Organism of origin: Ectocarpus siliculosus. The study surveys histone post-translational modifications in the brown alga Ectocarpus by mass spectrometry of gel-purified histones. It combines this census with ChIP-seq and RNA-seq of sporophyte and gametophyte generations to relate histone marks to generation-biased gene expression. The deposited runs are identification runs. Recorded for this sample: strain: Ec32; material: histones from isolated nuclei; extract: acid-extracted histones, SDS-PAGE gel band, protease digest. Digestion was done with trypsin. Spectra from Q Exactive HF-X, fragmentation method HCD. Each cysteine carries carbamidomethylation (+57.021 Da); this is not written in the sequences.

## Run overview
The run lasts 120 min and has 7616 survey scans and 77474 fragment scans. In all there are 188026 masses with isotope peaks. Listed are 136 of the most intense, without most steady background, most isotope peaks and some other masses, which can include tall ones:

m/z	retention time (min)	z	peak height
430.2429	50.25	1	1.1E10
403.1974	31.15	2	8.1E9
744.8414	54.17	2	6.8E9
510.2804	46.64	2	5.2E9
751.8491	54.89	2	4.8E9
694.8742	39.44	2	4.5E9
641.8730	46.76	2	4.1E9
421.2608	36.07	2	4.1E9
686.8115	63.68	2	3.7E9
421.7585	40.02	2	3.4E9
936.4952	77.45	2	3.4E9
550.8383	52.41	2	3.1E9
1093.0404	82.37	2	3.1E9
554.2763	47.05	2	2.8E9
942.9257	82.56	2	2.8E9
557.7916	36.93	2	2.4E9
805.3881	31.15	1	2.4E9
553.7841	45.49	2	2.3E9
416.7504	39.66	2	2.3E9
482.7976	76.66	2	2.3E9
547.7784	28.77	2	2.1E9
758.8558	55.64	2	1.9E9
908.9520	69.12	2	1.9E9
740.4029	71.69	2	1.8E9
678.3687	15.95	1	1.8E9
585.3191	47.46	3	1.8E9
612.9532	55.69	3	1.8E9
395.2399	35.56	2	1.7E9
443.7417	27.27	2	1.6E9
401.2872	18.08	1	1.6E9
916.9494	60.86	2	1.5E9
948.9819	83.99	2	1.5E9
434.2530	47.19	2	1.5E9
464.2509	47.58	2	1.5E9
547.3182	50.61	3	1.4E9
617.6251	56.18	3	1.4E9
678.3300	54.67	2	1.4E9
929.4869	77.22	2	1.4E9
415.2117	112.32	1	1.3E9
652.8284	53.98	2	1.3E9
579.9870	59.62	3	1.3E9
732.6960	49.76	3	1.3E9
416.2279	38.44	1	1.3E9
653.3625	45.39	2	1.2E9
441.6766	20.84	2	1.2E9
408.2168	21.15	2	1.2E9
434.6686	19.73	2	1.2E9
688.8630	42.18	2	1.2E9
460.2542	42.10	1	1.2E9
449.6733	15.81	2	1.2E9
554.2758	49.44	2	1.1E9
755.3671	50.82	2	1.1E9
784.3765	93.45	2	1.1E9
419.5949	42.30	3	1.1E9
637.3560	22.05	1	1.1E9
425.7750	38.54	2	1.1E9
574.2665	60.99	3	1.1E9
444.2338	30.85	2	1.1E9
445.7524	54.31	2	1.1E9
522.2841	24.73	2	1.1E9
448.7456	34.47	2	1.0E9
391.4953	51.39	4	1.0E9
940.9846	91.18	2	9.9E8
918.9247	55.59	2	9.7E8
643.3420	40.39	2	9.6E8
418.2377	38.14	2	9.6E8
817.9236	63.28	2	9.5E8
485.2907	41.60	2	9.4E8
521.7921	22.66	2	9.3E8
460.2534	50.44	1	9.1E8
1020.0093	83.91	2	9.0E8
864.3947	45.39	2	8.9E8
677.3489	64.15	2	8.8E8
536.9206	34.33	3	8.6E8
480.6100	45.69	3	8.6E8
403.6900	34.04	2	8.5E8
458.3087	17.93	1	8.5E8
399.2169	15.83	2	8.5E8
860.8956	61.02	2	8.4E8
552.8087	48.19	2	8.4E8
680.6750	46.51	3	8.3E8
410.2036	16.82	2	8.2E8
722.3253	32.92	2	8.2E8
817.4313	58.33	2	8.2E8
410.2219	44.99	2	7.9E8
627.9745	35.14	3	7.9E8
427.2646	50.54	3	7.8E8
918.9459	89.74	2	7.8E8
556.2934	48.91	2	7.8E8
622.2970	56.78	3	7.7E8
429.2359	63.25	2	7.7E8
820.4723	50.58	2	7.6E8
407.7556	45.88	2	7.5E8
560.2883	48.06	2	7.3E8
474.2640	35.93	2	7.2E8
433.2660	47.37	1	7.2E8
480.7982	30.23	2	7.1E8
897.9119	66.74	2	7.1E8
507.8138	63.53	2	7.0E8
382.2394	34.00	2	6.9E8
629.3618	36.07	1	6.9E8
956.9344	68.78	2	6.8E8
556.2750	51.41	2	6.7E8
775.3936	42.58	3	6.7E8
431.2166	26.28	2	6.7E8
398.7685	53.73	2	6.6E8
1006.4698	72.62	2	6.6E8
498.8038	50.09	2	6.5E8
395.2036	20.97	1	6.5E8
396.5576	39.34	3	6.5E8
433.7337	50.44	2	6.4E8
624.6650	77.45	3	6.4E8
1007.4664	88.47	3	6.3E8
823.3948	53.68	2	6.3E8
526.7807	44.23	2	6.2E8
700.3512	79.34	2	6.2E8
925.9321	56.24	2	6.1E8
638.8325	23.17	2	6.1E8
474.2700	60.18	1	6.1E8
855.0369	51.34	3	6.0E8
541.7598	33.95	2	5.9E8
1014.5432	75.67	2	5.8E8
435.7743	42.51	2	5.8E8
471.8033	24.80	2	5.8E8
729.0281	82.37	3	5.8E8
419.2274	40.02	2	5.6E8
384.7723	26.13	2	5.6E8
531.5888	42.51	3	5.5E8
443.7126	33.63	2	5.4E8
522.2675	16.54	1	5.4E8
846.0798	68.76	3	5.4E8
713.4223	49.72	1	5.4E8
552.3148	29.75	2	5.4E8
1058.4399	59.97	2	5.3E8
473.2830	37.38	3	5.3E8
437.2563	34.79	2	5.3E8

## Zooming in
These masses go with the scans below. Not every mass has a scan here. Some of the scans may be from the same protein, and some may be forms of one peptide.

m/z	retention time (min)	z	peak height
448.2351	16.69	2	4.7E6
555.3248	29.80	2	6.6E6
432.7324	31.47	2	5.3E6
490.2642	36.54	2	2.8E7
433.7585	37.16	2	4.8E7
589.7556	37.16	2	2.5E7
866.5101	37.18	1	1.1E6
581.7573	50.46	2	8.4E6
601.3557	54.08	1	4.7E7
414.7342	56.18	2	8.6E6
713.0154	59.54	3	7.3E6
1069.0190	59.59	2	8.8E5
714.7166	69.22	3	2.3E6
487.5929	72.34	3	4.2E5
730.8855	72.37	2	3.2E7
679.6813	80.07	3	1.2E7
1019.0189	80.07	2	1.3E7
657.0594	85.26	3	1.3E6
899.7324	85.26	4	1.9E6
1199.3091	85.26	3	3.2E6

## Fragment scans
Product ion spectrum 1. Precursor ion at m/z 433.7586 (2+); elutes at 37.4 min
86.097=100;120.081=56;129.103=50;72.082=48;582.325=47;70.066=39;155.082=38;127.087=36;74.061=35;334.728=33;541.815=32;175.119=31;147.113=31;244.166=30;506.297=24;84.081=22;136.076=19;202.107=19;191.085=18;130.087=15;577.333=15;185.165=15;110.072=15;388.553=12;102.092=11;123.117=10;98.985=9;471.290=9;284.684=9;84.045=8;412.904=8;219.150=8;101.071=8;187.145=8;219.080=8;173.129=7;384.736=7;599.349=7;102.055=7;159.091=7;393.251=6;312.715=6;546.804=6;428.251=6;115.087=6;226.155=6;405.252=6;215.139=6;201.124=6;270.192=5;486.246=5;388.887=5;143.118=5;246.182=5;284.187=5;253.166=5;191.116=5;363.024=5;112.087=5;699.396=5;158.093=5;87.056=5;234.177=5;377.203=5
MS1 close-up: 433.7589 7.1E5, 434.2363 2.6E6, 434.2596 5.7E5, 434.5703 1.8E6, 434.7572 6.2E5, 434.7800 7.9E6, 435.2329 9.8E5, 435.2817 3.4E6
Fragment matches: y1 = 147.113 | y2 = 244.166 | y5 = 471.290 | y6 = 599.349 | y8++ = 405.252 | b2 = 155.082 | y1-H2O = 129.103 | y1-NH3 = 130.087 | y2-H2O = 226.155 | y6-NH3 = 582.325 | a2 = 127.087 | imm. P = 70.066 | imm. Q-NH3 = 84.045 | imm. K-NH3 = 84.081 | imm. L/I = 86.097 | imm. Q = 101.071
First choice: GPLQGGLPK
Probability correct: 99%
Next best: none
From: NAD(P)-binding domain-containing protein (Esi_0444_0006, D7G1A3)

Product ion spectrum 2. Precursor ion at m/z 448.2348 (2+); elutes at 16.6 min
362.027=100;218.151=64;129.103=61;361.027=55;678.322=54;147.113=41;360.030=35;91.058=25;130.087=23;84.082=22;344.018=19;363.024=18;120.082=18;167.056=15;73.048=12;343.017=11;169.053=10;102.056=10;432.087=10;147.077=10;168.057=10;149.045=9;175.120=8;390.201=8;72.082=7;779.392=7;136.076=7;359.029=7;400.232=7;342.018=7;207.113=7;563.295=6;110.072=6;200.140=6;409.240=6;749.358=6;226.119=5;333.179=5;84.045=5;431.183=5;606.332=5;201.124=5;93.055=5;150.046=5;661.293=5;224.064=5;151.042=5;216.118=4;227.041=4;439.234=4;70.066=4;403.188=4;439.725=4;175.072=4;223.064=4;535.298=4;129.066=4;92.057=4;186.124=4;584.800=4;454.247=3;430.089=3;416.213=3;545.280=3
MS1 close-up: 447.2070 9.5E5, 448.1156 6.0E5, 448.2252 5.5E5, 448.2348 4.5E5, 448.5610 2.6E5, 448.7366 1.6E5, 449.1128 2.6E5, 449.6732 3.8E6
Fragment matches: y1 = 147.113 | y2 = 218.151 | y3 = 333.179 | b4 = 400.232 | b5 = 563.295 | b6 = 678.322 | b7 = 749.358 | y1-H2O = 129.103 | y1-NH3 = 130.087 | y2-H2O = 200.140 | y2-NH3 = 201.124 | b5-H2O = 545.280 | b6-NH3 = 661.293 | a5 = 535.298 | prec-H2O++ = 439.234 | prec-NH3++ = 439.725 | imm. K-NH3 = 84.082 | imm. Y = 136.076
First choice: RAATYDAK
Probability correct: 75%
Next best: something else, probability 25%
From: Glutathione reductase (Esi_0119_0001, D7FI97), if the peptide is right

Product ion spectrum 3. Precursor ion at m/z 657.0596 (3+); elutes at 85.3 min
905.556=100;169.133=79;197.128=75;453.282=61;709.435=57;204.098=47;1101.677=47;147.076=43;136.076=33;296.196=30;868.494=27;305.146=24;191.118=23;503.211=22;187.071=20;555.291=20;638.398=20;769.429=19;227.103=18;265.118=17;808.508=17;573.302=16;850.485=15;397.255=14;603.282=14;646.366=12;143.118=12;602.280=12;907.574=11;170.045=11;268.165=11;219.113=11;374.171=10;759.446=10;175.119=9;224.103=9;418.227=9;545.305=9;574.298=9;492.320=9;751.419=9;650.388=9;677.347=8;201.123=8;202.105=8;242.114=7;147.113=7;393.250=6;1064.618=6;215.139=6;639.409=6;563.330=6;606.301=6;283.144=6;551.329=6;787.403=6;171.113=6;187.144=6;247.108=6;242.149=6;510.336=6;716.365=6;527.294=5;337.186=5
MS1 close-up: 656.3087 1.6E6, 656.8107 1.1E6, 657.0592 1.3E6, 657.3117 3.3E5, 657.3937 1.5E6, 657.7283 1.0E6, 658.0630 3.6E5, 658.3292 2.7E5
Fragment matches: y1 = 147.113 | y3 = 397.255 | y4 = 510.336 | y6 = 638.398 | y7 = 709.435 | y8 = 808.508 | y9 = 905.556 | y9++ = 453.282 | y11 = 1101.677 | b2 = 219.113 | b6 = 573.302 | b8 = 769.429 | b9 = 868.494 | b11 = 1064.618 | b6-H2O = 555.291 | b8-H2O = 751.419 | b9-H2O = 850.485 | a2 = 191.118 | a6 = 545.305 | int(VA-CO) = 143.118 | int(PV-CO) = 169.133 | int(VA) = 171.113 | int(PV) = 197.128 | int(SL) = 201.123 | int(GPS-H2O) = 224.103 | int(GPS) = 242.114 | int(GAL) = 242.149 | int(PVA) = 268.165 | int(PVV) = 296.196 | int(PVVP) = 393.250 | int(PVVPV) = 492.320
First choice: AFGPSLPVVPVPVAGALHLK
Probability correct: 99%
Next best: none
From: Uncharacterized protein (Esi_0078_0074, D8LT02)

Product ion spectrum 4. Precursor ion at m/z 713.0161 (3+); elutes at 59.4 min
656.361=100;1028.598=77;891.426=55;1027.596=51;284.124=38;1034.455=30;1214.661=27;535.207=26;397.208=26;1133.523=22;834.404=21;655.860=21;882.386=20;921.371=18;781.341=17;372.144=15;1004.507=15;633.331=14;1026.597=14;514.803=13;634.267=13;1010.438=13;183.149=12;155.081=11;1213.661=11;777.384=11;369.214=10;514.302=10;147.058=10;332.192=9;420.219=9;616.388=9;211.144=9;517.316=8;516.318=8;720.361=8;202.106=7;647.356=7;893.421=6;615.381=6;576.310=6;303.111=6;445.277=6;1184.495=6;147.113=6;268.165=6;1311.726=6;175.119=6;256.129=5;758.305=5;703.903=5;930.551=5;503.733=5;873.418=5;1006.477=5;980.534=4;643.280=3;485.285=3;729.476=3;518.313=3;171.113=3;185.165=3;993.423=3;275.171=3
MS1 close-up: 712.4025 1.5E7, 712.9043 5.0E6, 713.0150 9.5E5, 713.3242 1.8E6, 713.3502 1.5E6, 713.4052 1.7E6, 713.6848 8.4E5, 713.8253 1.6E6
Fragment matches: y1 = 175.119 | y4 = 420.219 | y6 = 576.310 | y7 = 633.331 | y8 = 720.361 | y9 = 777.384 | y10 = 834.404 | y11 = 891.426 | y12 = 1004.507 | b6 = 643.280 | b7 = 758.305 | b8 = 921.371 | b9 = 1034.455 | b10 = 1133.523 | y11-H2O = 873.418
First choice: ASAEHFDYLVIGGGSGGVSSAR
Probability correct: 99%
Next best: none
From: Glutathione reductase (Esi_0119_0001, D7FI97)

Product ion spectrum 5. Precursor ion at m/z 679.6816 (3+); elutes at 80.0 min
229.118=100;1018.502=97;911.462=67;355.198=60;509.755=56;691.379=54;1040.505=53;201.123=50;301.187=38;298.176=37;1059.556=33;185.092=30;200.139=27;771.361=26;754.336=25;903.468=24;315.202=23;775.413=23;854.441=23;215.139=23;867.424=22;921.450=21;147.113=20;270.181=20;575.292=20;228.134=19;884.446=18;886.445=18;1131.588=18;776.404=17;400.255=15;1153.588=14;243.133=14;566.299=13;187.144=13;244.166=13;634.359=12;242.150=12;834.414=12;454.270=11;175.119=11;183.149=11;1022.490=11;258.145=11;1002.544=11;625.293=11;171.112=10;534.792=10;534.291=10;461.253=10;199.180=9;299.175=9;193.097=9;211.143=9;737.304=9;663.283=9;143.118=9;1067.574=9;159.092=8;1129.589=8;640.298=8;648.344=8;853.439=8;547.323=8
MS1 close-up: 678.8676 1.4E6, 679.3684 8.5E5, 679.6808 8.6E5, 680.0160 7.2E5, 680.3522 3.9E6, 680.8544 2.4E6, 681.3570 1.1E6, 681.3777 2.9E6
Fragment matches: y1 = 147.113 | y2 = 244.166 | y3 = 301.187 | y4 = 400.255 | y5 = 547.323 | y6 = 634.359 | y7 = 691.379 | y8 = 854.441 | y9 = 911.462 | y10 = 1040.505 | y11 = 1153.588 | y15++ = 776.404 | b2 = 228.134 | b8 = 771.361 | b9 = 884.446 | y10-H2O = 1022.490 | b7-NH3 = 625.293 | b8-NH3 = 754.336 | b9-NH3 = 867.424 | a2 = 200.139
First choice: NLGNSGVEIIEGYGSFVGPK
Probability correct: 99%
Next best: none
From: Glutathione reductase (Esi_0119_0001, D7FI97)

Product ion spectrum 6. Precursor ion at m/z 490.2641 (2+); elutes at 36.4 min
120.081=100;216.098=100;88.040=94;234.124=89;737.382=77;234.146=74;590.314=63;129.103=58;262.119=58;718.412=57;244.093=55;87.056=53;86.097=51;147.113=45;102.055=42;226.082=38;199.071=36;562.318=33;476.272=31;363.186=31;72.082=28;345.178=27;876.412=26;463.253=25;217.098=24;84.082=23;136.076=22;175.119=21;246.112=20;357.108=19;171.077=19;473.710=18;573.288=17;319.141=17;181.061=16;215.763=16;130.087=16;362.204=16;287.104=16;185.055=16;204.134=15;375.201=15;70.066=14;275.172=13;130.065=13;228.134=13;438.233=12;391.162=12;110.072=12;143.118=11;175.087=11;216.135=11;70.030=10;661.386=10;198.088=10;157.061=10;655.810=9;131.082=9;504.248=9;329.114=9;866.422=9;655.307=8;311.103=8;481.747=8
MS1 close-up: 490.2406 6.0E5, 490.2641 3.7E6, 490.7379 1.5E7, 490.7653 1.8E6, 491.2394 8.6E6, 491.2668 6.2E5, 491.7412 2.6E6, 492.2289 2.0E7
Fragment matches: y1 = 147.113 | y2 = 204.134 | y3 = 275.172 | y4 = 362.204 | y5 = 463.253 | y6 = 562.318 | y7 = 661.386 | y8 = 718.412 | b2 = 262.119 | b3 = 319.141 | y1-H2O = 129.103 | y1-NH3 = 130.087 | y4-NH3 = 345.178 | a1 = 87.056 | a2 = 234.124 | prec-NH3++ = 481.747 | int(SAG-H2O) = 198.088 | int(SAG) = 216.098 | imm. V = 72.082 | imm. K-NH3 = 84.082 | imm. F = 120.081
First choice: NFGVVTSAGK
Probability correct: 99%
Next best: none
From: Glutathione reductase (Esi_0119_0001, D7FI97)
Likely co-fragmented peptide: NEFNLESK/2 at m/z 490.74, with y2 = 234.146 | b2 = 244.093 | y3 = 363.186 | b3 = 391.162 | y4 = 476.272 | y5 = 590.314 | y6 = 737.382 | y7 = 866.422

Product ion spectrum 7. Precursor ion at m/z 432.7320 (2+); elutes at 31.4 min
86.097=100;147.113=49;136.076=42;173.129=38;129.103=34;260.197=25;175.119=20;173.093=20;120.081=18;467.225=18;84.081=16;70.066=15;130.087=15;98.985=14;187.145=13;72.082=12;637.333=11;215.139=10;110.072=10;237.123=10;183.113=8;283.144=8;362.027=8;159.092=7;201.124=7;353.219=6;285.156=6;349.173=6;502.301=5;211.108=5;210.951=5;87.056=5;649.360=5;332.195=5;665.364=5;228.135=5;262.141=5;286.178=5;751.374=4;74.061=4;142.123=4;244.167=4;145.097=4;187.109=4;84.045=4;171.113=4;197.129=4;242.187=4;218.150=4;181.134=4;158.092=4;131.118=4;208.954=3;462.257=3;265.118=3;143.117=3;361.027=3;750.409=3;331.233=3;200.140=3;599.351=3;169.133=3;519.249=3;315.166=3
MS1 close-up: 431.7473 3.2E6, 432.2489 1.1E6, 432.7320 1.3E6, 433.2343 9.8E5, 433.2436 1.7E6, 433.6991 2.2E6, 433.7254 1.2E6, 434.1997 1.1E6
Fragment matches: y1 = 175.119 | y3 = 467.225 | y5 = 637.333 | y6 = 751.374 | b2 = 228.135 | b3 = 285.156 | y1-NH3 = 158.092 | b2-NH3 = 211.108 | a2 = 200.140 | imm. E-H2O = 84.045 | imm. L/I = 86.097 | imm. N = 87.056 | imm. Y = 136.076
First choice: LNGIYER
Probability correct: 95%
Next best: none
From: Glutathione reductase (Esi_0119_0001, D7FI97)

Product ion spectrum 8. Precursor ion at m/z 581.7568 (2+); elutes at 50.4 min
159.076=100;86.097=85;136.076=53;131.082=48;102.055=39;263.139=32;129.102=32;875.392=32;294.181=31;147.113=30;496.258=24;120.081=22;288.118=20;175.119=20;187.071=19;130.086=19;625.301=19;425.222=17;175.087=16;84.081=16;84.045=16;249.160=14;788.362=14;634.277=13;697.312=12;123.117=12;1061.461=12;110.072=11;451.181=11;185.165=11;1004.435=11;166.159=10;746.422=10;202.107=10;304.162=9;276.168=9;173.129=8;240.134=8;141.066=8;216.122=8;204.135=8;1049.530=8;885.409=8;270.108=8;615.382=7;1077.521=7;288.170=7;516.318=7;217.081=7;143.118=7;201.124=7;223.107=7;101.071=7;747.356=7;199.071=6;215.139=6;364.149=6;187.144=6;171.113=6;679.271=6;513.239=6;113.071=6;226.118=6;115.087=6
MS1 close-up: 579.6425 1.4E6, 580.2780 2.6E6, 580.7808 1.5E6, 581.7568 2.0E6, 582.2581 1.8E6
Fragment matches: y1 = 147.113 | y2 = 294.181 | y3 = 425.222 | y4 = 496.258 | y5 = 625.301 | y6 = 788.362 | y7 = 875.392 | y8 = 1004.435 | y9 = 1061.461 | b2 = 159.076 | b3 = 288.118 | y1-H2O = 129.102 | y1-NH3 = 130.086 | b2-H2O = 141.066 | b3-H2O = 270.108 | a2 = 131.082 | int(GE) = 187.071 | int(ES-H2O) = 199.071 | int(ES) = 217.081 | int(YEA) = 364.149 | int(SYEA) = 451.181 | imm. E-H2O = 84.045 | imm. K-NH3 = 84.081 | imm. E = 102.055 | imm. F = 120.081 | imm. Y = 136.076
First choice: TGESYEAMFK
Probability correct: 99%
Next best: none
From: NAD(P)-binding domain-containing protein (Esi_0444_0006, D7G1A3)

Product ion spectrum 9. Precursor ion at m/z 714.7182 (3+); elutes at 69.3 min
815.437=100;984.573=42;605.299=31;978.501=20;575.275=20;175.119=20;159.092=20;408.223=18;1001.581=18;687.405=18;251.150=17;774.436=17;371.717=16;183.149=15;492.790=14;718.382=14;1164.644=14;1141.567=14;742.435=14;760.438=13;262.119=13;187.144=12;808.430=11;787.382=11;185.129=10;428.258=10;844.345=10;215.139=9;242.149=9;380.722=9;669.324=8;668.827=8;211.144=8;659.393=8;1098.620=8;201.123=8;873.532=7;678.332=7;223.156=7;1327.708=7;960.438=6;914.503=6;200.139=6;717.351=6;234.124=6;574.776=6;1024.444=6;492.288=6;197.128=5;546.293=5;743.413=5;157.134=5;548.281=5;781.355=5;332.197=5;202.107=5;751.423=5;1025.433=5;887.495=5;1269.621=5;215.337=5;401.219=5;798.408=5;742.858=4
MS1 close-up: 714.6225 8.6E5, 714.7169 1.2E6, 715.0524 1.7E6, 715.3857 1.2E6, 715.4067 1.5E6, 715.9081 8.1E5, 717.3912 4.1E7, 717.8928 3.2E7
Fragment matches: nothing assigned
First choice: unidentified
Several fragments fit a peptide of similar m/z: LAFNPISPGLSSVK/2 at m/z 715.41, with b2 = 185.129 | b3 = 332.197 | y7 = 687.405 | b7 = 743.413 | y8 = 774.436 | y10 = 984.573 | y11 = 1098.620

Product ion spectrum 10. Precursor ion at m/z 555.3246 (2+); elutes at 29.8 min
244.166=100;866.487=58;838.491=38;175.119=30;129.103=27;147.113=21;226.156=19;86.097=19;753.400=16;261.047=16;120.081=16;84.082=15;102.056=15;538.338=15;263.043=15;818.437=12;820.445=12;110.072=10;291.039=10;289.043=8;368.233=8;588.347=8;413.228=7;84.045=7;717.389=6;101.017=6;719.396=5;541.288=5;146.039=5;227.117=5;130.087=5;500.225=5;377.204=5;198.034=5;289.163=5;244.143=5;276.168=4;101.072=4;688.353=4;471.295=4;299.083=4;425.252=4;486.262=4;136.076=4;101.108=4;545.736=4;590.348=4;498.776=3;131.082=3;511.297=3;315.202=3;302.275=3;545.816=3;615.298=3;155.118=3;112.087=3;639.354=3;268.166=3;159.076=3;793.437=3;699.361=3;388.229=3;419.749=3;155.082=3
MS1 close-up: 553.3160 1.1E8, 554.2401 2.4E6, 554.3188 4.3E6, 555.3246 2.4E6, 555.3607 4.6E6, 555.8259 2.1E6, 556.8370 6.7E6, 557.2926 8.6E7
Relative to scan 1, this peptide measures about 243.13 Da heavier. Recurring here: that scan's y1, y2 and y5.
Fragment matches: y1 = 147.113 | y2 = 244.166 | y5 = 471.295 | b2 = 244.143 | b5 = 511.297 | b6 = 639.354 | b8 = 753.400 | b8++ = 377.204 | b9 = 866.487 | y1-H2O = 129.103 | y1-NH3 = 130.087 | y2-H2O = 226.156 | y9-NH3++ = 425.252 | b2-NH3 = 227.117 | a9 = 838.491 | int(GPL) = 268.166 | imm. Q-NH3 = 84.045 | imm. K-NH3 = 84.082 | imm. L/I = 86.097 | imm. Q = 101.072 | imm. K = 101.108 | imm. R-NH3 = 112.087
First choice: SRGPLQGGLPK
Probability correct: 99%
Next best: none
From: NAD(P)-binding domain-containing protein (Esi_0444_0006, D7G1A3)

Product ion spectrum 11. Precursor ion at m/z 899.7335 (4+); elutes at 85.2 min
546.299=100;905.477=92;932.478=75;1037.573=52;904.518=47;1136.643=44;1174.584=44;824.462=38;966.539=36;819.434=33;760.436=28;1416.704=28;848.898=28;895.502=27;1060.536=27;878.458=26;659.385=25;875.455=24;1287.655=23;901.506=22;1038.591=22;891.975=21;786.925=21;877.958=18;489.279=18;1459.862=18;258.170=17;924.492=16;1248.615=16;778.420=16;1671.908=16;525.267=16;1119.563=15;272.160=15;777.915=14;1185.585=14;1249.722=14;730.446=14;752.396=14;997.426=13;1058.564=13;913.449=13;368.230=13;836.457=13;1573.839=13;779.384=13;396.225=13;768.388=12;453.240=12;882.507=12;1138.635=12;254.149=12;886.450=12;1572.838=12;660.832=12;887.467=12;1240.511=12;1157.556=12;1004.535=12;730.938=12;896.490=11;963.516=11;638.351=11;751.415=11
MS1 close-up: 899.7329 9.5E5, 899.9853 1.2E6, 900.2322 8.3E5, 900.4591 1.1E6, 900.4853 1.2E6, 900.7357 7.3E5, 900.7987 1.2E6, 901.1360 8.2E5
Fragment matches: y5 = 489.279 | y6 = 546.299 | y7 = 659.385 | y8 = 760.436 | y9 = 875.455 | y10 = 932.478 | y11 = 1060.536 | y12 = 1174.584 | y13 = 1287.655 | y14 = 1416.704 | y18++ = 877.958 | b3 = 272.160 | b8 = 904.518 | b15++ = 751.415 | b16 = 1572.838 | b16++ = 786.925 | b17 = 1671.908 | b17++ = 836.457 | y12-NH3 = 1157.556 | b3-H2O = 254.149 | b16-H2O++ = 777.915 | b16-NH3++ = 778.420 | b33-H2O++ = 1573.839 | y18++ M+1 = 878.458
First choice: GLTYTIVRPGGLTDGAVIGPAGIELNQGDTIGGTVGR
Probability correct: 90%
Next best: none
From: NAD(P)-binding domain-containing protein (Esi_0444_0006, D7G1A3)

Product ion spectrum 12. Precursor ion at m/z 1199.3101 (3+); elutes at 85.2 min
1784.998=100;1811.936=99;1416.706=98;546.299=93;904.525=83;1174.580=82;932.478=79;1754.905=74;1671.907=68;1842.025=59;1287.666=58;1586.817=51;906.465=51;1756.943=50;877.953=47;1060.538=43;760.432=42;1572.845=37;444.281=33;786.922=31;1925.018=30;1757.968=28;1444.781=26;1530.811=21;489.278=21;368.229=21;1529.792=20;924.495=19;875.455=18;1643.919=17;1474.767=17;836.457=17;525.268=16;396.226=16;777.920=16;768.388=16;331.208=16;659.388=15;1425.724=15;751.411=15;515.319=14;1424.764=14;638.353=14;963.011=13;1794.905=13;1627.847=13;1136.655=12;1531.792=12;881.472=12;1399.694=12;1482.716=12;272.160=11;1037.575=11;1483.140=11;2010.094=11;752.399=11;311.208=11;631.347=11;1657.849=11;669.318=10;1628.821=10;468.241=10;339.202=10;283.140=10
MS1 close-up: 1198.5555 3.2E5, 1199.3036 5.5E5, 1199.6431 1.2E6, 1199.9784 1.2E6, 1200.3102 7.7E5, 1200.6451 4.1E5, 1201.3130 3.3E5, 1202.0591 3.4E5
The same neutral mass as scan 11, in a different charge state and at about the same time. The peaks in common include that scan's y8, y9, y10, y11, y12, y13, y14 and y18++.
Fragment matches: y3 = 331.208 | y5 = 489.278 | y6 = 546.299 | y7 = 659.388 | y8 = 760.432 | y9 = 875.455 | y10 = 932.478 | y11 = 1060.538 | y12 = 1174.580 | y13 = 1287.666 | y14 = 1416.706 | y15 = 1529.792 | y16 = 1586.817 | y17 = 1657.849 | y18 = 1754.905 | y18++ = 877.953 | y19 = 1811.936 | y19++ = 906.465 | y20 = 1925.018 | y20++ = 963.011 | y30++ = 1424.764 | y32++ = 1530.811 | b3 = 272.160 | b8 = 904.525 | b14 = 1444.781 | b15++ = 751.411 | b16 = 1572.845 | b16++ = 786.922 | b17 = 1671.907 | b17++ = 836.457 | b18 = 1784.998 | b19 = 1842.025 | b21 = 2010.094 | y14-NH3 = 1399.694 | y19-NH3 = 1794.905 | b6-H2O = 631.347 | b16-H2O++ = 777.920 | a17 = 1643.919 | int(GPAG) = 283.140 | int(IGPA) = 339.202
First choice: GLTYTIVRPGGLTDGAVIGPAGIELNQGDTIGGTVGR
Probability correct: 99%
Next best: none
From: NAD(P)-binding domain-containing protein (Esi_0444_0006, D7G1A3)

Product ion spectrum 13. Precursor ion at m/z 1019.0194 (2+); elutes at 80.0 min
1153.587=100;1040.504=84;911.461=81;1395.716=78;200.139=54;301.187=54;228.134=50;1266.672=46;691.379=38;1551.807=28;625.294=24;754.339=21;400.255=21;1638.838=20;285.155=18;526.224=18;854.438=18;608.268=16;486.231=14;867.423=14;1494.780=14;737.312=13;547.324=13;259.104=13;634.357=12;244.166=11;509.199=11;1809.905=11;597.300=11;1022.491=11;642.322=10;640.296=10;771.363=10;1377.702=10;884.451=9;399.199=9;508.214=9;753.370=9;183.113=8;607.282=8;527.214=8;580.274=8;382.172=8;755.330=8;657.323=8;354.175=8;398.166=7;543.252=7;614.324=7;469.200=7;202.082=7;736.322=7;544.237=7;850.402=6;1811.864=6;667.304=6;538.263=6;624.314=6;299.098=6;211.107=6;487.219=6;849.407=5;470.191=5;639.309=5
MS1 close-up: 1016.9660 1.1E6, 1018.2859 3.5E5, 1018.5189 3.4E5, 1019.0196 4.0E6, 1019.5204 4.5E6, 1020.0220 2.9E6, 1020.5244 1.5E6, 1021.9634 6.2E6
The same neutral mass as scan 5, in a different charge state and at about the same time. Recurring here: that scan's y4, y5, y6, y7, y8, y9, y10 and y11.
Fragment matches: y2 = 244.166 | y3 = 301.187 | y4 = 400.255 | y5 = 547.324 | y6 = 634.357 | y7 = 691.379 | y8 = 854.438 | y9 = 911.461 | y10 = 1040.504 | y11 = 1153.587 | y12 = 1266.672 | y13 = 1395.716 | y14 = 1494.780 | y15 = 1551.807 | y16 = 1638.838 | y18 = 1809.905 | b2 = 228.134 | b3 = 285.155 | b4 = 399.199 | b5 = 486.231 | b6 = 543.252 | b7 = 642.322 | b8 = 771.363 | b9 = 884.451 | y10-H2O = 1022.491 | y13-H2O = 1377.702 | b2-NH3 = 211.107 | b4-NH3 = 382.172 | b5-NH3 = 469.200 | b6-NH3 = 526.224 | b7-H2O = 624.314 | b7-NH3 = 625.294 | b8-NH3 = 754.339 | b9-NH3 = 867.423 | a2 = 200.139 | a7 = 614.324 | int(NS) = 202.082 | int(GNS) = 259.104
First choice: NLGNSGVEIIEGYGSFVGPK
Probability correct: 99%
Next best: none
From: Glutathione reductase (Esi_0119_0001, D7FI97)

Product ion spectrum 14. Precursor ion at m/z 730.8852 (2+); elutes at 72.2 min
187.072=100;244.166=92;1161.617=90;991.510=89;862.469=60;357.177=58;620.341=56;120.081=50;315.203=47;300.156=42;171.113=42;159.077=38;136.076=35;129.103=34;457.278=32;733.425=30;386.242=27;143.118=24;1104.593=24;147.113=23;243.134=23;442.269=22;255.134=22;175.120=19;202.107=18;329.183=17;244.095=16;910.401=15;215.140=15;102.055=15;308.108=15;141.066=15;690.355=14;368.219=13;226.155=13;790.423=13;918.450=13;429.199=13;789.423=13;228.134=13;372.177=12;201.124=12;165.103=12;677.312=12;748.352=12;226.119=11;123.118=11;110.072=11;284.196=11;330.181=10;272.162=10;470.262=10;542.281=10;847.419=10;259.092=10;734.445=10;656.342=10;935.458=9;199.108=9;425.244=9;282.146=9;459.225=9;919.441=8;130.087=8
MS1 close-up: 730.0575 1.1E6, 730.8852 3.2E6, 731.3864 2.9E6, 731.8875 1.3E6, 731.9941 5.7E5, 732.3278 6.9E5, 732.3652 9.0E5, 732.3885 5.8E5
Fragment matches: y1 = 147.113 | y2 = 244.166 | y3 = 315.203 | y4 = 386.242 | y5 = 457.278 | y6 = 620.341 | y7 = 733.425 | y8 = 862.469 | y9 = 991.510 | y10 = 1104.593 | y11 = 1161.617 | b2 = 187.072 | b3 = 300.156 | b4 = 357.177 | b5 = 470.262 | y1-H2O = 129.103 | y1-NH3 = 130.087 | y2-H2O = 226.155 | b3-H2O = 282.146 | a2 = 159.077 | a3 = 272.162 | a4 = 329.183 | a5 = 442.269 | int(IG-CO) = 143.118 | int(IG) = 171.113 | int(EI-CO) = 215.140 | int(EI) = 243.134 | int(EE) = 259.092 | int(IGL) = 284.196 | int(LEE) = 372.177 | int(GLEE) = 429.199 | imm. E = 102.055 | imm. Y = 136.076
First choice: GEIGLEEIYAAAPK
Probability correct: 99%
Next best: none
From: NAD(P)-binding domain-containing protein (Esi_0444_0006, D7G1A3)

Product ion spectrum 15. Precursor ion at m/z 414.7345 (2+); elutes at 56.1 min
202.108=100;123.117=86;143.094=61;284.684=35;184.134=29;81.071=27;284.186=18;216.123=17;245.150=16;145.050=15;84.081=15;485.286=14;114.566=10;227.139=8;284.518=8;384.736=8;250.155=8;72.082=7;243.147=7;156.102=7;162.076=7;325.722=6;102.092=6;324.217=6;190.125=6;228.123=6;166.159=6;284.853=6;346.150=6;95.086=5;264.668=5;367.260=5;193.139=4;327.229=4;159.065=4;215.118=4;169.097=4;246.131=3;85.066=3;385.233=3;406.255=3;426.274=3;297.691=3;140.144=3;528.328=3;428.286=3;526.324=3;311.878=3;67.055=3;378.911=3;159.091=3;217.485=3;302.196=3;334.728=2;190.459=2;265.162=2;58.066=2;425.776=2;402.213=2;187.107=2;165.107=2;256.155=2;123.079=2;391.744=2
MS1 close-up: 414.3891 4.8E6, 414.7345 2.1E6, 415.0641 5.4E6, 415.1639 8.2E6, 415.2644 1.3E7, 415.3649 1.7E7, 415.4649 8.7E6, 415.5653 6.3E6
Fragment matches: nothing assigned
First choice: unknown

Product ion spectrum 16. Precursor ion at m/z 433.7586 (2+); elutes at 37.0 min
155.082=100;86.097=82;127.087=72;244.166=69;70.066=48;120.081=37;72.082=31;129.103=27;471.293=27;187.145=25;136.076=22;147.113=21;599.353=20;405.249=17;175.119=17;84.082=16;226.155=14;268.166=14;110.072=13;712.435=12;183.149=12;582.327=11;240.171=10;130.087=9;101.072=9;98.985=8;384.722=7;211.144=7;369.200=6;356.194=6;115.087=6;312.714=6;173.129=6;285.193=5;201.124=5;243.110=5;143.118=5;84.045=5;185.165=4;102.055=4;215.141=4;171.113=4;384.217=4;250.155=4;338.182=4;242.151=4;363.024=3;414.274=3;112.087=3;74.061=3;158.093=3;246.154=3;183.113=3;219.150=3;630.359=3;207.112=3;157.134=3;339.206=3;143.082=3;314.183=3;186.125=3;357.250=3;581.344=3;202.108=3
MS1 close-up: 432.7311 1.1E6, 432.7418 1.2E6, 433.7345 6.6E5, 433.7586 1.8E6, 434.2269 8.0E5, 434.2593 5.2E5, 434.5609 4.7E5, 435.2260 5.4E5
Same precursor as scan 1 and at about the same time. Shared peaks include scan 1's b2, y1, y2, y5, y6 and y8++.
Fragment matches: y1 = 147.113 | y2 = 244.166 | y3 = 357.250 | y4 = 414.274 | y5 = 471.293 | y6 = 599.353 | y7 = 712.435 | y8++ = 405.249 | b2 = 155.082 | b3 = 268.166 | y1-H2O = 129.103 | y1-NH3 = 130.087 | y2-H2O = 226.155 | y6-NH3 = 582.327 | b3-H2O = 250.155 | a2 = 127.087 | a3 = 240.171 | int(GL-CO) = 143.118 | int(GL) = 171.113 | int(PL-CO) = 183.149 | int(PL) = 211.144 | int(LQ) = 242.151 | int(QGG) = 243.110 | int(PLQ) = 339.206 | int(LQGG) = 356.194 | imm. P = 70.066 | imm. Q-NH3 = 84.045 | imm. K-NH3 = 84.082 | imm. L/I = 86.097 | imm. Q = 101.072
First choice: GPLQGGLPK
Probability correct: 99%
Next best: none
From: NAD(P)-binding domain-containing protein (Esi_0444_0006, D7G1A3)

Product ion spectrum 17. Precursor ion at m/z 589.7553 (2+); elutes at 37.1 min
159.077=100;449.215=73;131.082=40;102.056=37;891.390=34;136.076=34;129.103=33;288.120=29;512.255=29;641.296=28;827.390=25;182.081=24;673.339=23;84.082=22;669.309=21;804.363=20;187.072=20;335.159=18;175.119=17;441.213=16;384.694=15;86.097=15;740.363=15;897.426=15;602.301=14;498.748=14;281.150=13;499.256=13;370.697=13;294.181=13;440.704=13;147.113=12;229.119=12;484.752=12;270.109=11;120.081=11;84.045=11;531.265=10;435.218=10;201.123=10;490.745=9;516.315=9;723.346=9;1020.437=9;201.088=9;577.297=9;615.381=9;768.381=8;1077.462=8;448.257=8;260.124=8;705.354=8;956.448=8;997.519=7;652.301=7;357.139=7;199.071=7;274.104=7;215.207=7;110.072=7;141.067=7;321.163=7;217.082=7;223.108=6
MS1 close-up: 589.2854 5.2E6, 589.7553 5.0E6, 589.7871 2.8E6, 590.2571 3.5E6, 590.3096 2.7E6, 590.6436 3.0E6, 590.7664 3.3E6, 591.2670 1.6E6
Compared with scan 8, this peptide measures about 16.00 Da heavier. Recurring here: scan 8's b2, b3, y1 and y2. Shifted by that mass: scan 8's y3 to 441.213, y4 to 512.255, y5 to 641.296, y6 to 804.363, y7 to 891.390.
Fragment matches: y1 = 147.113 | y2 = 294.181 | y3 = 441.213 | y4 = 512.255 | y5 = 641.296 | y6 = 804.363 | y7 = 891.390 | y8 = 1020.437 | y9 = 1077.462 | b2 = 159.077 | b3 = 288.120 | y1-H2O = 129.103 | y4-CH4SO = 448.257 | y5-CH4SO = 577.297 | y6-CH4SO = 740.363 | y7-CH4SO = 827.390 | b2-H2O = 141.067 | b3-H2O = 270.109 | b4-H2O = 357.139 | a2 = 131.082 | a3 = 260.124 | int(GES) = 274.104 | imm. E-H2O = 84.045 | imm. K-NH3 = 84.082 | imm. E = 102.056 | imm. F = 120.081 | imm. Y = 136.076
First choice: TGESYEAM(ox)FK
Probability correct: 99%
Next best: none
From: NAD(P)-binding domain-containing protein (Esi_0444_0006, D7G1A3)
Likely co-fragmented peptide: RPPILM(ox)ADSVAANNQR/3 at m/z 590.31, with y1 = 175.119 | y4 = 531.265 | y5 = 602.301 | y6 = 673.339 | b9 = 997.519

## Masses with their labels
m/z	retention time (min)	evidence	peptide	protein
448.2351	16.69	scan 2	RAATYDAK (uncertain)	Glutathione reductase (D7FI97), if the peptide is right
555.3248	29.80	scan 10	SRGPLQGGLPK	NAD(P)-binding domain-containing protein (D7G1A3)
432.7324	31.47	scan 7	LNGIYER	Glutathione reductase (D7FI97)
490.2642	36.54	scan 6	NFGVVTSAGK	Glutathione reductase (D7FI97)
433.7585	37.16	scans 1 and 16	GPLQGGLPK	NAD(P)-binding domain-containing protein (D7G1A3)
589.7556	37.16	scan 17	TGESYEAM(ox)FK	NAD(P)-binding domain-containing protein (D7G1A3)
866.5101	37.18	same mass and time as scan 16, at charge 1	GPLQGGLPK	NAD(P)-binding domain-containing protein (D7G1A3)
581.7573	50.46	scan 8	TGESYEAMFK	NAD(P)-binding domain-containing protein (D7G1A3)
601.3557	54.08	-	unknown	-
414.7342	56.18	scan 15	unknown	-
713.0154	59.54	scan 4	ASAEHFDYLVIGGGSGGVSSAR	Glutathione reductase (D7FI97)
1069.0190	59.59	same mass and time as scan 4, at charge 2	ASAEHFDYLVIGGGSGGVSSAR	Glutathione reductase (D7FI97)
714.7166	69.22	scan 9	unknown	-
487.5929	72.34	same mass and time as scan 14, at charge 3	GEIGLEEIYAAAPK	NAD(P)-binding domain-containing protein (D7G1A3)
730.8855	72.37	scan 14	GEIGLEEIYAAAPK	NAD(P)-binding domain-containing protein (D7G1A3)
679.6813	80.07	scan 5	NLGNSGVEIIEGYGSFVGPK	Glutathione reductase (D7FI97)
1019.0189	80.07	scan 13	NLGNSGVEIIEGYGSFVGPK	Glutathione reductase (D7FI97)
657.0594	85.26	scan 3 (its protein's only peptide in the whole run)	AFGPSLPVVPVPVAGALHLK	Uncharacterized protein (D8LT02) (rests on one peptide)
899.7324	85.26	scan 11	GLTYTIVRPGGLTDGAVIGPAGIELNQGDTIGGTVGR	NAD(P)-binding domain-containing protein (D7G1A3)
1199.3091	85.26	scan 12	GLTYTIVRPGGLTDGAVIGPAGIELNQGDTIGGTVGR	NAD(P)-binding domain-containing protein (D7G1A3)

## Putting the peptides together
- Scans 1, 8, 10, 11, 12, 14, 16 and 17: 5 peptides of NAD(P)-binding domain-containing protein (Esi_0444_0006, D7G1A3). These scans cover residues 199-249, 277-287 and 294-303 of its 311 residues.
- Scans 4, 5, 6, 7 and 13: 4 peptides of Glutathione reductase (Esi_0119_0001, D7FI97). These scans cover residues 60-81, 128-137 and 154-180 of its 229 residues. Scan 2 may belong here too.